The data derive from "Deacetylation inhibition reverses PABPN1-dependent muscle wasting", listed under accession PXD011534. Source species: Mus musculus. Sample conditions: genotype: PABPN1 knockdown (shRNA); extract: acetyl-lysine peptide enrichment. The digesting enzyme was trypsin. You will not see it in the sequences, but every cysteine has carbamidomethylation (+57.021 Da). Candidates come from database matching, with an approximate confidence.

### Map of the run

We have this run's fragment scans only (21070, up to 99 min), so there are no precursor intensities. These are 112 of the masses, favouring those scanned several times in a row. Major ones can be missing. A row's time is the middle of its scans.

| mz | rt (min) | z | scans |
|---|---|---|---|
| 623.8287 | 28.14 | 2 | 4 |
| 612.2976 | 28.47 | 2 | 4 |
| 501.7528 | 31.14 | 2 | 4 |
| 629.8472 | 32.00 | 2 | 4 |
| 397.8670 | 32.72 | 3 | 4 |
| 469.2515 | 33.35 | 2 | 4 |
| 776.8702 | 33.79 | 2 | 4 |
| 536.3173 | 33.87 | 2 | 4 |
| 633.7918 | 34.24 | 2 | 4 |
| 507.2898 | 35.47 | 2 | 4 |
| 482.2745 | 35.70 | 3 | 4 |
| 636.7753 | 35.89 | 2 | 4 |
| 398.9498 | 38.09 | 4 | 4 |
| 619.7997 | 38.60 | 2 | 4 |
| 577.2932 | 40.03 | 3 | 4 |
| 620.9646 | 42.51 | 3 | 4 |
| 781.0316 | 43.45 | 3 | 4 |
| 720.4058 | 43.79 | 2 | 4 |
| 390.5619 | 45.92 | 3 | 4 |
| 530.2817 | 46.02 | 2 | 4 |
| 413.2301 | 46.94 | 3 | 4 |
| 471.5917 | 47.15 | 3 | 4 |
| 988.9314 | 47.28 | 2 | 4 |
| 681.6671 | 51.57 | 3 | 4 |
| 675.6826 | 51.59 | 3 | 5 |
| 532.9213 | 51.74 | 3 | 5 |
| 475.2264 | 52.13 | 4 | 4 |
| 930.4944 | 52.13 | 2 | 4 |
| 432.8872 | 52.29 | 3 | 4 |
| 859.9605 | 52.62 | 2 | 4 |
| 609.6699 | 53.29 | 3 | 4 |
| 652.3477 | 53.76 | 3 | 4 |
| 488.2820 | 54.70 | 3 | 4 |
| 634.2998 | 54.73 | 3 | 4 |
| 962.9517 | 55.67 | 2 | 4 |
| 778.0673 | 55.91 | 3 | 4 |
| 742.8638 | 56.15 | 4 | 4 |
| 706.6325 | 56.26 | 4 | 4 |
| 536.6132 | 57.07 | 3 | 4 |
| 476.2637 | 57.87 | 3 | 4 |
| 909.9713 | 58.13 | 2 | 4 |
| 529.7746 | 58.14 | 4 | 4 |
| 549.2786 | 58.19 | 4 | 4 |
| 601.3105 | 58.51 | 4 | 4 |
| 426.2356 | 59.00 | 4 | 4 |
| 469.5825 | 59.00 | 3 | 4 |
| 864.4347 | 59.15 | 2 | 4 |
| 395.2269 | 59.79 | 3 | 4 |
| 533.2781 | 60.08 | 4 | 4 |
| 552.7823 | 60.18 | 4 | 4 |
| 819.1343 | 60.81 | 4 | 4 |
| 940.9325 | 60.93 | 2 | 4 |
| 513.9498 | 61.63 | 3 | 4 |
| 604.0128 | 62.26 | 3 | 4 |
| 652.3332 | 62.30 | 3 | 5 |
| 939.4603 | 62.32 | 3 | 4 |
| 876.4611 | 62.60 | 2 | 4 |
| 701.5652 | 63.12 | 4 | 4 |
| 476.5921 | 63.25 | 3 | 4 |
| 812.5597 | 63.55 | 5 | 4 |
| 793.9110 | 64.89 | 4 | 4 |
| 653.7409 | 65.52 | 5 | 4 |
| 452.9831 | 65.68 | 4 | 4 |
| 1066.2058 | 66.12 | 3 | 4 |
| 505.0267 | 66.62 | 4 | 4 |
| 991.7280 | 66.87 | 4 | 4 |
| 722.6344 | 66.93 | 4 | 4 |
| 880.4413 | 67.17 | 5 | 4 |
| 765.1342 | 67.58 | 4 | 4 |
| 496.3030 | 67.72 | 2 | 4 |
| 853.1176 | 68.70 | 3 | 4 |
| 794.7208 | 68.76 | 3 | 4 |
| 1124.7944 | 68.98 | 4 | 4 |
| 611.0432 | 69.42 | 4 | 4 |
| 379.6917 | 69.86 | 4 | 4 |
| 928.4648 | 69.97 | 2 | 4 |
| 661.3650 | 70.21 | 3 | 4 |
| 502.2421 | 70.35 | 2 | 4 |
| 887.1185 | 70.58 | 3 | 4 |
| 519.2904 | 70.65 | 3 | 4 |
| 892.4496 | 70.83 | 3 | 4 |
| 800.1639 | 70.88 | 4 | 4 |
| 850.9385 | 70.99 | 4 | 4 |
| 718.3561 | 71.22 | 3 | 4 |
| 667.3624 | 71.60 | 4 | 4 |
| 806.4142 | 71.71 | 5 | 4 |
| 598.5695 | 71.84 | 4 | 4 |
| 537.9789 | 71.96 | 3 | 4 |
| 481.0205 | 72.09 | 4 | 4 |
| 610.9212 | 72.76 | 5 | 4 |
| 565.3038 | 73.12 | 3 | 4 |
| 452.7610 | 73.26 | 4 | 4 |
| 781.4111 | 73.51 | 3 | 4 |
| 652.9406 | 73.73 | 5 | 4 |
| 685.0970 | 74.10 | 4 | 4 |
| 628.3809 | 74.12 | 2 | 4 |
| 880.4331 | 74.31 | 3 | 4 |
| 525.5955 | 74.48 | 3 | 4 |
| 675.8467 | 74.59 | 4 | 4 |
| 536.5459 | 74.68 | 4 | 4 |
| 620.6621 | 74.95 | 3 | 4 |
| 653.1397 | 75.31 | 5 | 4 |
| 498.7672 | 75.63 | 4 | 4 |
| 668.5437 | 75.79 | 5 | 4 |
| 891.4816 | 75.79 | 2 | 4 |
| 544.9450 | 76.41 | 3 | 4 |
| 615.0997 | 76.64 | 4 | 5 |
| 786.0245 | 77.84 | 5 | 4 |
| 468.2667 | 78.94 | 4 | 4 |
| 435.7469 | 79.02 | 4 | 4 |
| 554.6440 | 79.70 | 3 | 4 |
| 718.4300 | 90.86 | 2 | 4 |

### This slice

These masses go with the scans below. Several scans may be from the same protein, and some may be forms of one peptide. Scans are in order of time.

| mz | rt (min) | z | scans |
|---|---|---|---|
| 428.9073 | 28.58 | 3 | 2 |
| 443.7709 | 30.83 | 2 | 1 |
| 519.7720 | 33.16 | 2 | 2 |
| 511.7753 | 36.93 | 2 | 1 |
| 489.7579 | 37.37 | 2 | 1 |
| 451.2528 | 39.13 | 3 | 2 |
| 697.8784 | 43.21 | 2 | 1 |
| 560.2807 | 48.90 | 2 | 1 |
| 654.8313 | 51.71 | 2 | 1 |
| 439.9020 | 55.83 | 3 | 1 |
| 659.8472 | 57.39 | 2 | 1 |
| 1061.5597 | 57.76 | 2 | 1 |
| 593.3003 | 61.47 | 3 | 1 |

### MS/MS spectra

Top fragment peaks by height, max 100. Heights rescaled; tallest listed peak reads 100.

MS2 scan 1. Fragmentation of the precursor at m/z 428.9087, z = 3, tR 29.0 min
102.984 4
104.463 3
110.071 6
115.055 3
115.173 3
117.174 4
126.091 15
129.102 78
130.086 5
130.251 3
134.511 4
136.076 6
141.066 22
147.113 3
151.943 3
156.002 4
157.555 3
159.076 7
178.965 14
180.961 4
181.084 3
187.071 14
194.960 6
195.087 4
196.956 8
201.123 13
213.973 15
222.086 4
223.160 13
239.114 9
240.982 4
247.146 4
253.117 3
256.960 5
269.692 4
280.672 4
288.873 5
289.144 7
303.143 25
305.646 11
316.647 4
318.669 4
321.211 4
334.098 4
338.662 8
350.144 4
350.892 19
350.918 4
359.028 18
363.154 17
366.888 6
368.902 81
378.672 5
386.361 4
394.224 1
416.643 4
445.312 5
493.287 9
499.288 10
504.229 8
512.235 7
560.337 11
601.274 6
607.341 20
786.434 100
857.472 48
Assigned peaks: y1 at 147.113; y3 at 445.312; y3^2+ at 223.160; y4 at 560.337; y4^2+ at 280.672; y6 at 786.434; y7 at 857.472; y8^2+ at 493.287; y9^3+ at 366.888; y10^2+ at 607.341; b2 at 187.071; b5 at 499.288; y1-H2O at 129.102; y1-NH3 at 130.086; a2 at 159.076; internal PEDK[Acetyl] at 512.235; imm K(ac)-NH3 at 126.091
Peptide: ADIKAPEDK[Acetyl]KK
Probability: 55%
Could also be: ADIKAPEDKK[Acetyl]K, 40%
Protein: ATP synthase F(1) complex subunit gamma, mitochondrial (Atp5f1c, Q91VR2)

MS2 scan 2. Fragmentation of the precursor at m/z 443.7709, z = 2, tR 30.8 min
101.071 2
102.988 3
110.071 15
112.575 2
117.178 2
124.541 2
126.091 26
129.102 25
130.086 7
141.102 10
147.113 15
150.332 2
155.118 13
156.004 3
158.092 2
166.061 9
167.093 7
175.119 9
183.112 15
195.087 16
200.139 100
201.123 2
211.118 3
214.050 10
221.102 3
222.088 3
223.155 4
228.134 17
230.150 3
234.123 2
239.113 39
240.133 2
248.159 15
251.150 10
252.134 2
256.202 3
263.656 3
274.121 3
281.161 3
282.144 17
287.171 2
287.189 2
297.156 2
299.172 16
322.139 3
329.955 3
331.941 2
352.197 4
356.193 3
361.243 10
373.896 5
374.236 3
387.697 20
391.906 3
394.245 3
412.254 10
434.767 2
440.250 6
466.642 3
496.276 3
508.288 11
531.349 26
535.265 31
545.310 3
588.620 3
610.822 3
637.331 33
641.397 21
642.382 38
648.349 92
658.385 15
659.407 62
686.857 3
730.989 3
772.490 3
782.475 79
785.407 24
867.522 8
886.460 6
Assigned peaks: y1 at 147.113; y2 at 248.159; y3 at 361.243; y4 at 531.349; y5 at 659.407; y6 at 772.490; b2 at 228.134; b3 at 356.193; y1-H2O at 129.102; y1-NH3 at 130.086; y2-H2O at 230.150; y5-H2O at 641.397; y5-NH3 at 642.382; b4-H2O at 508.288; a2 at 200.139; precursor-H2O^2+ at 434.767; internal IQK[Acetyl] at 412.254; imm Q at 101.071; imm K(ac)-NH3 at 126.091
Peptide: NIQK[Acetyl]ITK
Probability: 99%
Could also be: n/a
Protein: ATP synthase F(1) complex subunit gamma, mitochondrial (Atp5f1c, Q91VR2)
Looks chimeric with: THICVTR/2 at m/z 443.73, with y1 at 175.119; b2 at 239.113; b3 at 352.197; y4 at 535.265; y5 at 648.349; y6 at 785.407

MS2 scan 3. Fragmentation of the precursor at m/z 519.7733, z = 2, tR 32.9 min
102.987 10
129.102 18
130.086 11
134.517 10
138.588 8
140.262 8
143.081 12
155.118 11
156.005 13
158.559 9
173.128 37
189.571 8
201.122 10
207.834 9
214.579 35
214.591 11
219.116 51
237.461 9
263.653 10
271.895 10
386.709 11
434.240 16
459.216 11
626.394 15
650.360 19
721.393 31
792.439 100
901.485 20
Assigned peaks: y5 at 650.360; y6 at 721.393; y7 at 792.439; a2 at 219.116
Peptide: M[Oxidation]VAAAK[Acetyl]YAR
Probability: 90%
Could also be: n/a
Protein: ATP synthase F(1) complex subunit gamma, mitochondrial (Atp5f1c, Q91VR2)

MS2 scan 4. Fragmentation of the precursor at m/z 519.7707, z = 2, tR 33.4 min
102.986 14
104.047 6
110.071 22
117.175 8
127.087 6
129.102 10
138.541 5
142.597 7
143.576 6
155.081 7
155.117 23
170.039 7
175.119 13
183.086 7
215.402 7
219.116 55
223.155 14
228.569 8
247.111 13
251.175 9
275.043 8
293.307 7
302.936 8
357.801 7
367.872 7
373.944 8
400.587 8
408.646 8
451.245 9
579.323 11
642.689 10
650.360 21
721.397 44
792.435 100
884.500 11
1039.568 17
Same precursor as scan 3 and at about the same time. The peaks in common include scan 3's y5, y6 and y7.
Assigned peaks: y1 at 175.119; y4 at 579.323; y5 at 650.360; y6 at 721.397; y7 at 792.435; b2 at 247.111; a2 at 219.116
Peptide: M[Oxidation]VAAAK[Acetyl]YAR
Probability: 99%
Could also be: n/a
Protein: ATP synthase F(1) complex subunit gamma, mitochondrial (Atp5f1c, Q91VR2)

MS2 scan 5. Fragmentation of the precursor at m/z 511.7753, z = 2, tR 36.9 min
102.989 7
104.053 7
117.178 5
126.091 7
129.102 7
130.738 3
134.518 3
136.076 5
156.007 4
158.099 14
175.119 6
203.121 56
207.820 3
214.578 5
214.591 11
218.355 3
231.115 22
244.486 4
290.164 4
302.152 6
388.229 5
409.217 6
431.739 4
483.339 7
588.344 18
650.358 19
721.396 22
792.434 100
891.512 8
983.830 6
Relative to scan 4, this peptide measures about 15.99 Da lighter. The peaks in common include scan 4's y1, y5, y6 and y7. Moved by the same mass: that scan's b2 to 231.115.
Assigned peaks: y1 at 175.119; y3 at 409.217; y4^2+ at 290.164; y5 at 650.358; y6 at 721.396; y7 at 792.434; b2 at 231.115; b3 at 302.152; a2 at 203.121; imm M at 104.053; imm K(ac)-NH3 at 126.091; imm Y at 136.076
Peptide: MVAAAK[Acetyl]YAR
Probability: 99%
Could also be: n/a
Protein: ATP synthase F(1) complex subunit gamma, mitochondrial (Atp5f1c, Q91VR2)

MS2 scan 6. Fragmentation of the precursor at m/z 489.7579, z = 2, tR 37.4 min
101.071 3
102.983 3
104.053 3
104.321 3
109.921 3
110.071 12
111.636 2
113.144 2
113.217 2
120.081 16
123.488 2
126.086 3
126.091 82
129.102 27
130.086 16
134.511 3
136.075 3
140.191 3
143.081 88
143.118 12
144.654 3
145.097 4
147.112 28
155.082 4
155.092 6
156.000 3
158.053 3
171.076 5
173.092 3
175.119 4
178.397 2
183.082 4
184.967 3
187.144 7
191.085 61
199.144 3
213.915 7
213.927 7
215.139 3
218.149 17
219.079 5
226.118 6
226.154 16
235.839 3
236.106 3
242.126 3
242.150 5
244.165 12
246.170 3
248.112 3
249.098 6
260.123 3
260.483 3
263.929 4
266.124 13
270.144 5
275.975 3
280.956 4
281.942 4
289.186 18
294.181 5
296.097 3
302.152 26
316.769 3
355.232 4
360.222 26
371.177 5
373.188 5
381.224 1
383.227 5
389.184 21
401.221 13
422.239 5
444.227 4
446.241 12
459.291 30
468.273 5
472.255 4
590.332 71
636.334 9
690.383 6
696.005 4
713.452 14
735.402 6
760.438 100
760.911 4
Assigned peaks: y1 at 147.112; y2 at 218.149; y3 at 289.186; y4 at 360.222; y5 at 459.291; y6 at 590.332; y7 at 760.438; y8^2+ at 446.241; b2 at 219.079; b3 at 389.184; y1-H2O at 129.102; y1-NH3 at 130.086; b3-H2O at 371.177; a2 at 191.085; internal AA at 143.081; internal VAA at 242.150; internal MK[Acetyl] at 302.152; internal MVAA at 373.188; internal K[Acetyl]MV at 401.221; internal K[Acetyl]MVA at 472.255; imm M at 104.053; imm K(ac)-NH3 at 126.091; imm K(ac) at 143.118
Peptide: SMK[Acetyl]MVAAAK
Probability: 99%
Could also be: n/a
Protein: ATP synthase F(1) complex subunit gamma, mitochondrial (Atp5f1c, Q91VR2)

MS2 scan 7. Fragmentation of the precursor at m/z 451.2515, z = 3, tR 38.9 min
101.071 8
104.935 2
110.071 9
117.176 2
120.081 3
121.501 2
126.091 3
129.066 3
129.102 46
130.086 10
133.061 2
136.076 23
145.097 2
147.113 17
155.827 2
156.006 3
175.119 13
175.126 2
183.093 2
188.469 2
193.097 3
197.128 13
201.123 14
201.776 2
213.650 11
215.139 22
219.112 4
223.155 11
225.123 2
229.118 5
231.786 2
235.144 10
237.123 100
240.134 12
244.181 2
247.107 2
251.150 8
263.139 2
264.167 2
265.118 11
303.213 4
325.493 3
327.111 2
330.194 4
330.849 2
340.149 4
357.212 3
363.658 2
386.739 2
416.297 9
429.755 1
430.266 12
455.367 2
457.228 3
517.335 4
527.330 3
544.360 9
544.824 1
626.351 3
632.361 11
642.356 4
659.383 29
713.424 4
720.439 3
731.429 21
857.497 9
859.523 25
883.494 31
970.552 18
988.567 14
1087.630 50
Assigned peaks: y1 at 147.113; y4 at 517.335; y5 at 632.361; y6 at 731.429; y7 at 859.523; y7^2+ at 430.266; y8 at 988.567; y8^3+ at 330.194; y9 at 1087.630; b2 at 265.118; y1-H2O at 129.102; y1-NH3 at 130.086; y6-H2O at 713.424; y6-H2O^2+ at 357.212; y8-H2O at 970.552; b2-H2O at 247.107; a2 at 237.123; internal VE-CO at 201.123; internal VE at 229.118; internal YV-CO at 235.144; internal YV at 263.139; internal VDEL at 457.228; imm Y at 136.076
Peptide: TYVEKVDELKK
Probability: 99%
Could also be: n/a
Protein: Acyl-CoA-binding protein (Dbi, P31786)

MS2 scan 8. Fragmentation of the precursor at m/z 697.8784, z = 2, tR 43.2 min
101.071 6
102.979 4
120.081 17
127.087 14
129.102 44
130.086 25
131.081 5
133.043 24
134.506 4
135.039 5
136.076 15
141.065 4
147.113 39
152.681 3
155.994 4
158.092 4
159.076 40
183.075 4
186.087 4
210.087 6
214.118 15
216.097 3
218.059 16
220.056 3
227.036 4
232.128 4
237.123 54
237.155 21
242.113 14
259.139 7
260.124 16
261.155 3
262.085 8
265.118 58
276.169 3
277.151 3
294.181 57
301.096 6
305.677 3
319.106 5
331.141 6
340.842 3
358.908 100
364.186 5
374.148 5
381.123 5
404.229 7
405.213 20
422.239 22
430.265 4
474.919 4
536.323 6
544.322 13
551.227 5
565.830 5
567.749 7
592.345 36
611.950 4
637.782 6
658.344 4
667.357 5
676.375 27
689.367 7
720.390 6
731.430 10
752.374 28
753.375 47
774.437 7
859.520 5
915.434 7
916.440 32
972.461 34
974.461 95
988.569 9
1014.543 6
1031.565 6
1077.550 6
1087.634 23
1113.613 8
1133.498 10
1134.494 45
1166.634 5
Against scan 7, this peptide measures about 43.01 Da heavier. The peaks in common include that scan's b2 and y1. Shifted by that mass: that scan's y6 to 774.437, y8 to 1031.565.
Assigned peaks: y1 at 147.113; y6 at 774.437; y8 at 1031.565; y9^2+ at 565.830; b2 at 265.118; b3 at 364.186; b6 at 720.390; b9 at 1077.550; y1-H2O at 129.102; y1-NH3 at 130.086; y5-NH3 at 658.344; y8-NH3 at 1014.543; y9-NH3 at 1113.613; a2 at 237.123; precursor-NH3^2+ at 689.367; imm Y at 136.076
Peptide: TYVEKVDELK[Carbamyl]K
Probability: 80%
Could also be: n/a
Protein: Acyl-CoA-binding protein (Dbi, P31786), if the peptide is right

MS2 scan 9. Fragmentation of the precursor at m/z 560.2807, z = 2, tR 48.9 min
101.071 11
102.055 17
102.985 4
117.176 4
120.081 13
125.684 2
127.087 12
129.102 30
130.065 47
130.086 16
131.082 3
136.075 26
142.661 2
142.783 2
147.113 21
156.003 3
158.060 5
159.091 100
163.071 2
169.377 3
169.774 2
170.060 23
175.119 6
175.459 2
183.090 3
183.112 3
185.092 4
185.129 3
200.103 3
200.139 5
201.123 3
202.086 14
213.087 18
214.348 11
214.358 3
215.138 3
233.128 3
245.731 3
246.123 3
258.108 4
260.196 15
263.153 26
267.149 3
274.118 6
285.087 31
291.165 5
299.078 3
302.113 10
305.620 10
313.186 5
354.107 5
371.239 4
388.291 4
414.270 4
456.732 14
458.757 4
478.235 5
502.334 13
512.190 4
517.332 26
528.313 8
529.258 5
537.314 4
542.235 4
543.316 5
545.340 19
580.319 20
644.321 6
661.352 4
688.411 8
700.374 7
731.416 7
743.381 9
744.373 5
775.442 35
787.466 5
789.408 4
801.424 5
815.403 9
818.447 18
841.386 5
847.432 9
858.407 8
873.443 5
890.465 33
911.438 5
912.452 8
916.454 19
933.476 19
Assigned peaks: y1 at 147.113; y2 at 260.196; y4 at 545.340; y5 at 731.416; y6 at 818.447; y7 at 933.476; b2 at 302.113; y1-H2O at 129.102; y1-NH3 at 130.086; y3-NH3 at 414.270; y4-NH3 at 528.313; y6-NH3 at 801.424; y7-NH3 at 916.454; a2 at 274.118; imm W at 159.091
Peptide: WDSWNK[Carbamyl]LK
Probability: 85%
Could also be: n/a
Protein: Acyl-CoA-binding protein (Dbi, P31786)

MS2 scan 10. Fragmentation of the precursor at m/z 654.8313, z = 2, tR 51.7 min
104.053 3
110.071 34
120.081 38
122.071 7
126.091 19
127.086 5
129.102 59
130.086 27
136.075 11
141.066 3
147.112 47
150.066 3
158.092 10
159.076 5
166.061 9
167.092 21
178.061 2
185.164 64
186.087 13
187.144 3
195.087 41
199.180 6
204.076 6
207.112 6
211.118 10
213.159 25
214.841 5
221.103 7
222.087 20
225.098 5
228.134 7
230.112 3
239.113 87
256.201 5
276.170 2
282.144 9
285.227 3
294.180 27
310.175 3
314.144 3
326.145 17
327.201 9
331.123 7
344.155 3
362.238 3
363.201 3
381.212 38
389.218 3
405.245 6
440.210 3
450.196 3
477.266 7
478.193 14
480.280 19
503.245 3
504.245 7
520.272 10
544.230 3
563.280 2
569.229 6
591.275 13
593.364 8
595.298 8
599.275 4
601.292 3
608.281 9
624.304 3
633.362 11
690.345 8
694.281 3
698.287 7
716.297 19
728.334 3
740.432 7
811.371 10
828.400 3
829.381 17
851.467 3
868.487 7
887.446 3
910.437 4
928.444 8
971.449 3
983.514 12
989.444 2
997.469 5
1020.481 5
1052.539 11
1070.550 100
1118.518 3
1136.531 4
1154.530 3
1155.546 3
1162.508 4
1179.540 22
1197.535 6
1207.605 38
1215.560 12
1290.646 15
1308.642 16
Assigned peaks: y1 at 147.112; y2 at 294.180; y3 at 381.212; y4 at 480.280; y5 at 593.364; y6 at 740.432; y7 at 868.487; y8 at 983.514; y9 at 1070.550; y10 at 1207.605; b2 at 239.113; b3 at 326.145; b5 at 569.229; b6 at 716.297; b7 at 829.381; b8 at 928.444; y1-H2O at 129.102; y1-NH3 at 130.086; y2-H2O at 276.170; y3-H2O at 363.201; y7-NH3 at 851.467; y9-H2O at 1052.539; y10-H2O^2+ at 595.298; b2-H2O at 221.103; b6-H2O at 698.287; b7-H2O at 811.371; b8-H2O at 910.437; b9-H2O at 997.469; a2 at 211.118; internal LV-CO at 185.164; internal LV at 213.159; internal HS at 225.098; internal SDQ at 331.123; internal QFL at 389.218; internal SDQF at 478.193; internal DQFL at 504.245; imm H at 110.071; imm F at 120.081
Peptide: THSDQFLVSFK
Probability: 99%
Could also be: n/a
Protein: ATP synthase F(1) complex subunit gamma, mitochondrial (Atp5f1c, Q91VR2)

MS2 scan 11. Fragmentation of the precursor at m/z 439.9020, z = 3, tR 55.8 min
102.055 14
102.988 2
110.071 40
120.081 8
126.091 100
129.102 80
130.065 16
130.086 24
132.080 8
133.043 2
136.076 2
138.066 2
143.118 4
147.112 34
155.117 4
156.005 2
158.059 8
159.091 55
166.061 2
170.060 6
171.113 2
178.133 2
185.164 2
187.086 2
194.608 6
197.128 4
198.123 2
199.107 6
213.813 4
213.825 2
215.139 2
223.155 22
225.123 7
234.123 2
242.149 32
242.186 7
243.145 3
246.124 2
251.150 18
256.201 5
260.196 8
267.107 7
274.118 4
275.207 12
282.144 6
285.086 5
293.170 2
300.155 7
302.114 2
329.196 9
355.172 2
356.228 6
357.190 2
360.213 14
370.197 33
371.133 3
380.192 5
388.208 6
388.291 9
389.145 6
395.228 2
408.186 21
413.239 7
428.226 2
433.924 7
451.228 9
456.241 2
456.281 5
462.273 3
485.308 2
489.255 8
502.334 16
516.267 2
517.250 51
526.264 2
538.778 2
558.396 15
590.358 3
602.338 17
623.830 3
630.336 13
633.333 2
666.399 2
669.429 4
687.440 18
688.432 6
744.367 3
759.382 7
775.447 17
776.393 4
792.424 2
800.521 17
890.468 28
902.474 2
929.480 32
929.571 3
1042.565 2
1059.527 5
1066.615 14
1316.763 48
Assigned peaks: y1 at 147.112; y2 at 260.196; y3 at 388.291; y4 at 502.334; y6 at 775.447; y7 at 890.468; y8^2+ at 538.778; y9^2+ at 623.830; b2 at 242.149; b3 at 428.226; y1-H2O at 129.102; y1-NH3 at 130.086; y2-H2O at 242.186; y4-NH3 at 485.308; y8-NH3 at 1059.527; b2-NH3 at 225.123; internal NKL at 356.228; internal WDS-H2O at 371.133; internal WDS at 389.145; imm K(ac)-NH3 at 126.091; imm K(ac) at 143.118; imm W at 159.091
Peptide: AK[Acetyl]WDSWNKLK
Probability: 99%
Could also be: n/a
Protein: Acyl-CoA-binding protein (Dbi, P31786)

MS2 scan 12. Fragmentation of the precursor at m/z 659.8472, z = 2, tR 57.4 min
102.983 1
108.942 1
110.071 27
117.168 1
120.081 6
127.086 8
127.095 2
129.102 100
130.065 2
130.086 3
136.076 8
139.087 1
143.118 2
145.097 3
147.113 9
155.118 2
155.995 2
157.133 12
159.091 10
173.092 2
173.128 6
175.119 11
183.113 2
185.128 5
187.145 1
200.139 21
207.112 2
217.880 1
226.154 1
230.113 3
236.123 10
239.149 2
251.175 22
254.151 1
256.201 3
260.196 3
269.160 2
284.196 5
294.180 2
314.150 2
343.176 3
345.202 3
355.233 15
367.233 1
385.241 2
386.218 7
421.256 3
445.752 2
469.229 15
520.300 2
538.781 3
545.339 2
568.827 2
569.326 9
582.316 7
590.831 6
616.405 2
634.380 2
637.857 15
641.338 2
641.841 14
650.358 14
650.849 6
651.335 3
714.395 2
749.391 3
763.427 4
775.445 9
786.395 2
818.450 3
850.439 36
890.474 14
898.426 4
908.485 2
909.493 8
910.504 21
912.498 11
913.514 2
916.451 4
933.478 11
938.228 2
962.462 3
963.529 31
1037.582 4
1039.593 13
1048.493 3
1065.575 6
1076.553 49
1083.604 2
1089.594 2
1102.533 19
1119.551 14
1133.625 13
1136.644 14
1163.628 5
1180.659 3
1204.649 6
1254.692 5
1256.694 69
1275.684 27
Assigned peaks: y1 at 147.113; y2 at 260.196; y4 at 545.339; y6 at 818.450; y7 at 933.478; y8 at 1119.551; b2 at 200.139; b3 at 386.218; y1-H2O at 129.102; y1-NH3 at 130.086; y5-NH3 at 714.395; y7-NH3 at 916.451; y8-NH3 at 1102.533; b2-NH3 at 183.113; precursor-NH3^2+ at 651.335; imm W at 159.091
Peptide: AKWDSWNK[Carbamyl]LK
Probability: 40%
Could also be: n/a
Protein: Acyl-CoA-binding protein (Dbi, P31786), if the peptide is right

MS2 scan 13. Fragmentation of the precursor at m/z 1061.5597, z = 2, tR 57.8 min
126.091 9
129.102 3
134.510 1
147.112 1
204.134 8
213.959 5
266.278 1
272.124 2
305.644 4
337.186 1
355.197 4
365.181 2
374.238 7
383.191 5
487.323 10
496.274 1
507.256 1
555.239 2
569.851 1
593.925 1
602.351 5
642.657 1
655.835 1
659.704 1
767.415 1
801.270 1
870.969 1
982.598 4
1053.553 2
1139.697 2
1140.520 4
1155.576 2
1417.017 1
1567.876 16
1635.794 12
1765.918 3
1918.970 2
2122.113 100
Assigned peaks: y1 at 147.112; y2 at 204.134; y3 at 374.238; y4 at 487.323; y5 at 602.351; y9 at 982.598; y10^2+ at 569.851; y14 at 1567.876; b4 at 383.191; b6 at 555.239; b11 at 1140.520; b16 at 1635.794; b18 at 1918.970; y1-H2O at 129.102; b4-H2O at 365.181; a4 at 355.197; precursor at 2122.113; internal VGD at 272.124; internal PGLLD at 496.274; imm K(ac)-NH3 at 126.091
Peptide: [Gln->pyro-Glu]-QATVGDVNTDRPGLLDLK[Acetyl]GK
Probability: 90%
Could also be: n/a
Protein: Acyl-CoA-binding protein (Dbi, P31786)

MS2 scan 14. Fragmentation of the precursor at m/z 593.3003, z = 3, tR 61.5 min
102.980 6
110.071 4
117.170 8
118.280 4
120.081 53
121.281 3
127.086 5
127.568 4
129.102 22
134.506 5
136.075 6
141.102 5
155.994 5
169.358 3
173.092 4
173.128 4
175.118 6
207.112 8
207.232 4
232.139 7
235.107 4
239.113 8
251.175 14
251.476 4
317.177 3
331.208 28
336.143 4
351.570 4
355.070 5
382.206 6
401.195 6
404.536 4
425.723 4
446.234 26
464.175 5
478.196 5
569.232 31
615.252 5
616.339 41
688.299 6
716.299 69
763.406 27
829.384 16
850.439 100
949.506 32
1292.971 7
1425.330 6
Compared with scan 10, the neutral mass is about 469.23 Da heavier. Recurring here: that scan's b2, b5, b6 and b7. Moved by the same mass: scan 10's y1 to 616.339 (y5 here), y2 to 763.406 (y6 here), y3 to 850.439 (y7 here), y4 to 949.506 (y8 here).
Assigned peaks: y1 at 175.118; y2 at 232.139; y3 at 331.208; y4 at 446.234; y5 at 616.339; y6 at 763.406; y6^2+ at 382.206; y7 at 850.439; y7^2+ at 425.723; y8 at 949.506; b2 at 239.113; b5 at 569.232; b6 at 716.299; b7 at 829.384; a6 at 688.299; internal SF-CO at 207.112; internal SF at 235.107; imm H at 110.071; imm F at 120.081
Peptide: THSDQFLVSFK[Acetyl]DVGR
Probability: 99%
Could also be: n/a
Protein: ATP synthase F(1) complex subunit gamma, mitochondrial (Atp5f1c, Q91VR2)

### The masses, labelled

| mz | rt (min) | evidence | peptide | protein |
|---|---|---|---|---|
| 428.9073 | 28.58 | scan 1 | ADIKAPEDK[Acetyl]KK (site uncertain) | Atp5f1c |
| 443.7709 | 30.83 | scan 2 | NIQK[Acetyl]ITK | Atp5f1c |
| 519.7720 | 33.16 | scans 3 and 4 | M[Oxidation]VAAAK[Acetyl]YAR | Atp5f1c |
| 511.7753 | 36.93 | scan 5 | MVAAAK[Acetyl]YAR | Atp5f1c |
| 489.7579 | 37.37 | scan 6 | SMK[Acetyl]MVAAAK | Atp5f1c |
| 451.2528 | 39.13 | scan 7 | TYVEKVDELKK | Dbi |
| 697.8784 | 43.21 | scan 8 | TYVEKVDELK[Carbamyl]K (uncertain) | Dbi, if the peptide is right |
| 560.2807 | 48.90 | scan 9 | WDSWNK[Carbamyl]LK | Dbi |
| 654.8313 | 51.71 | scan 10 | THSDQFLVSFK | Atp5f1c |
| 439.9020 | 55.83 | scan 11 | AK[Acetyl]WDSWNKLK | Dbi |
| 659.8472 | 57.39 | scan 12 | AKWDSWNK[Carbamyl]LK (only a guess) | Dbi, if the peptide is right |
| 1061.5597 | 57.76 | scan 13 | [Gln->pyro-Glu]-QATVGDVNTDRPGLLDLK[Acetyl]GK | Dbi |
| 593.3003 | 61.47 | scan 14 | THSDQFLVSFK[Acetyl]DVGR | Atp5f1c |

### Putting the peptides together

- Scans 1, 2, 3, 4, 5, 6, 10 and 14: 6 peptides of ATP synthase F(1) complex subunit gamma, mitochondrial (Atp5f1c, Q91VR2). These scans cover residues 40-58, 80-90 and 144-158 of its 298 residues.
- Scans 7, 9, 11 and 13: 4 peptides of Acyl-CoA-binding protein (Dbi, P31786). These scans cover residues 34-63 and 73-83 of its 87 residues. Scans 8 and 12 may belong here too.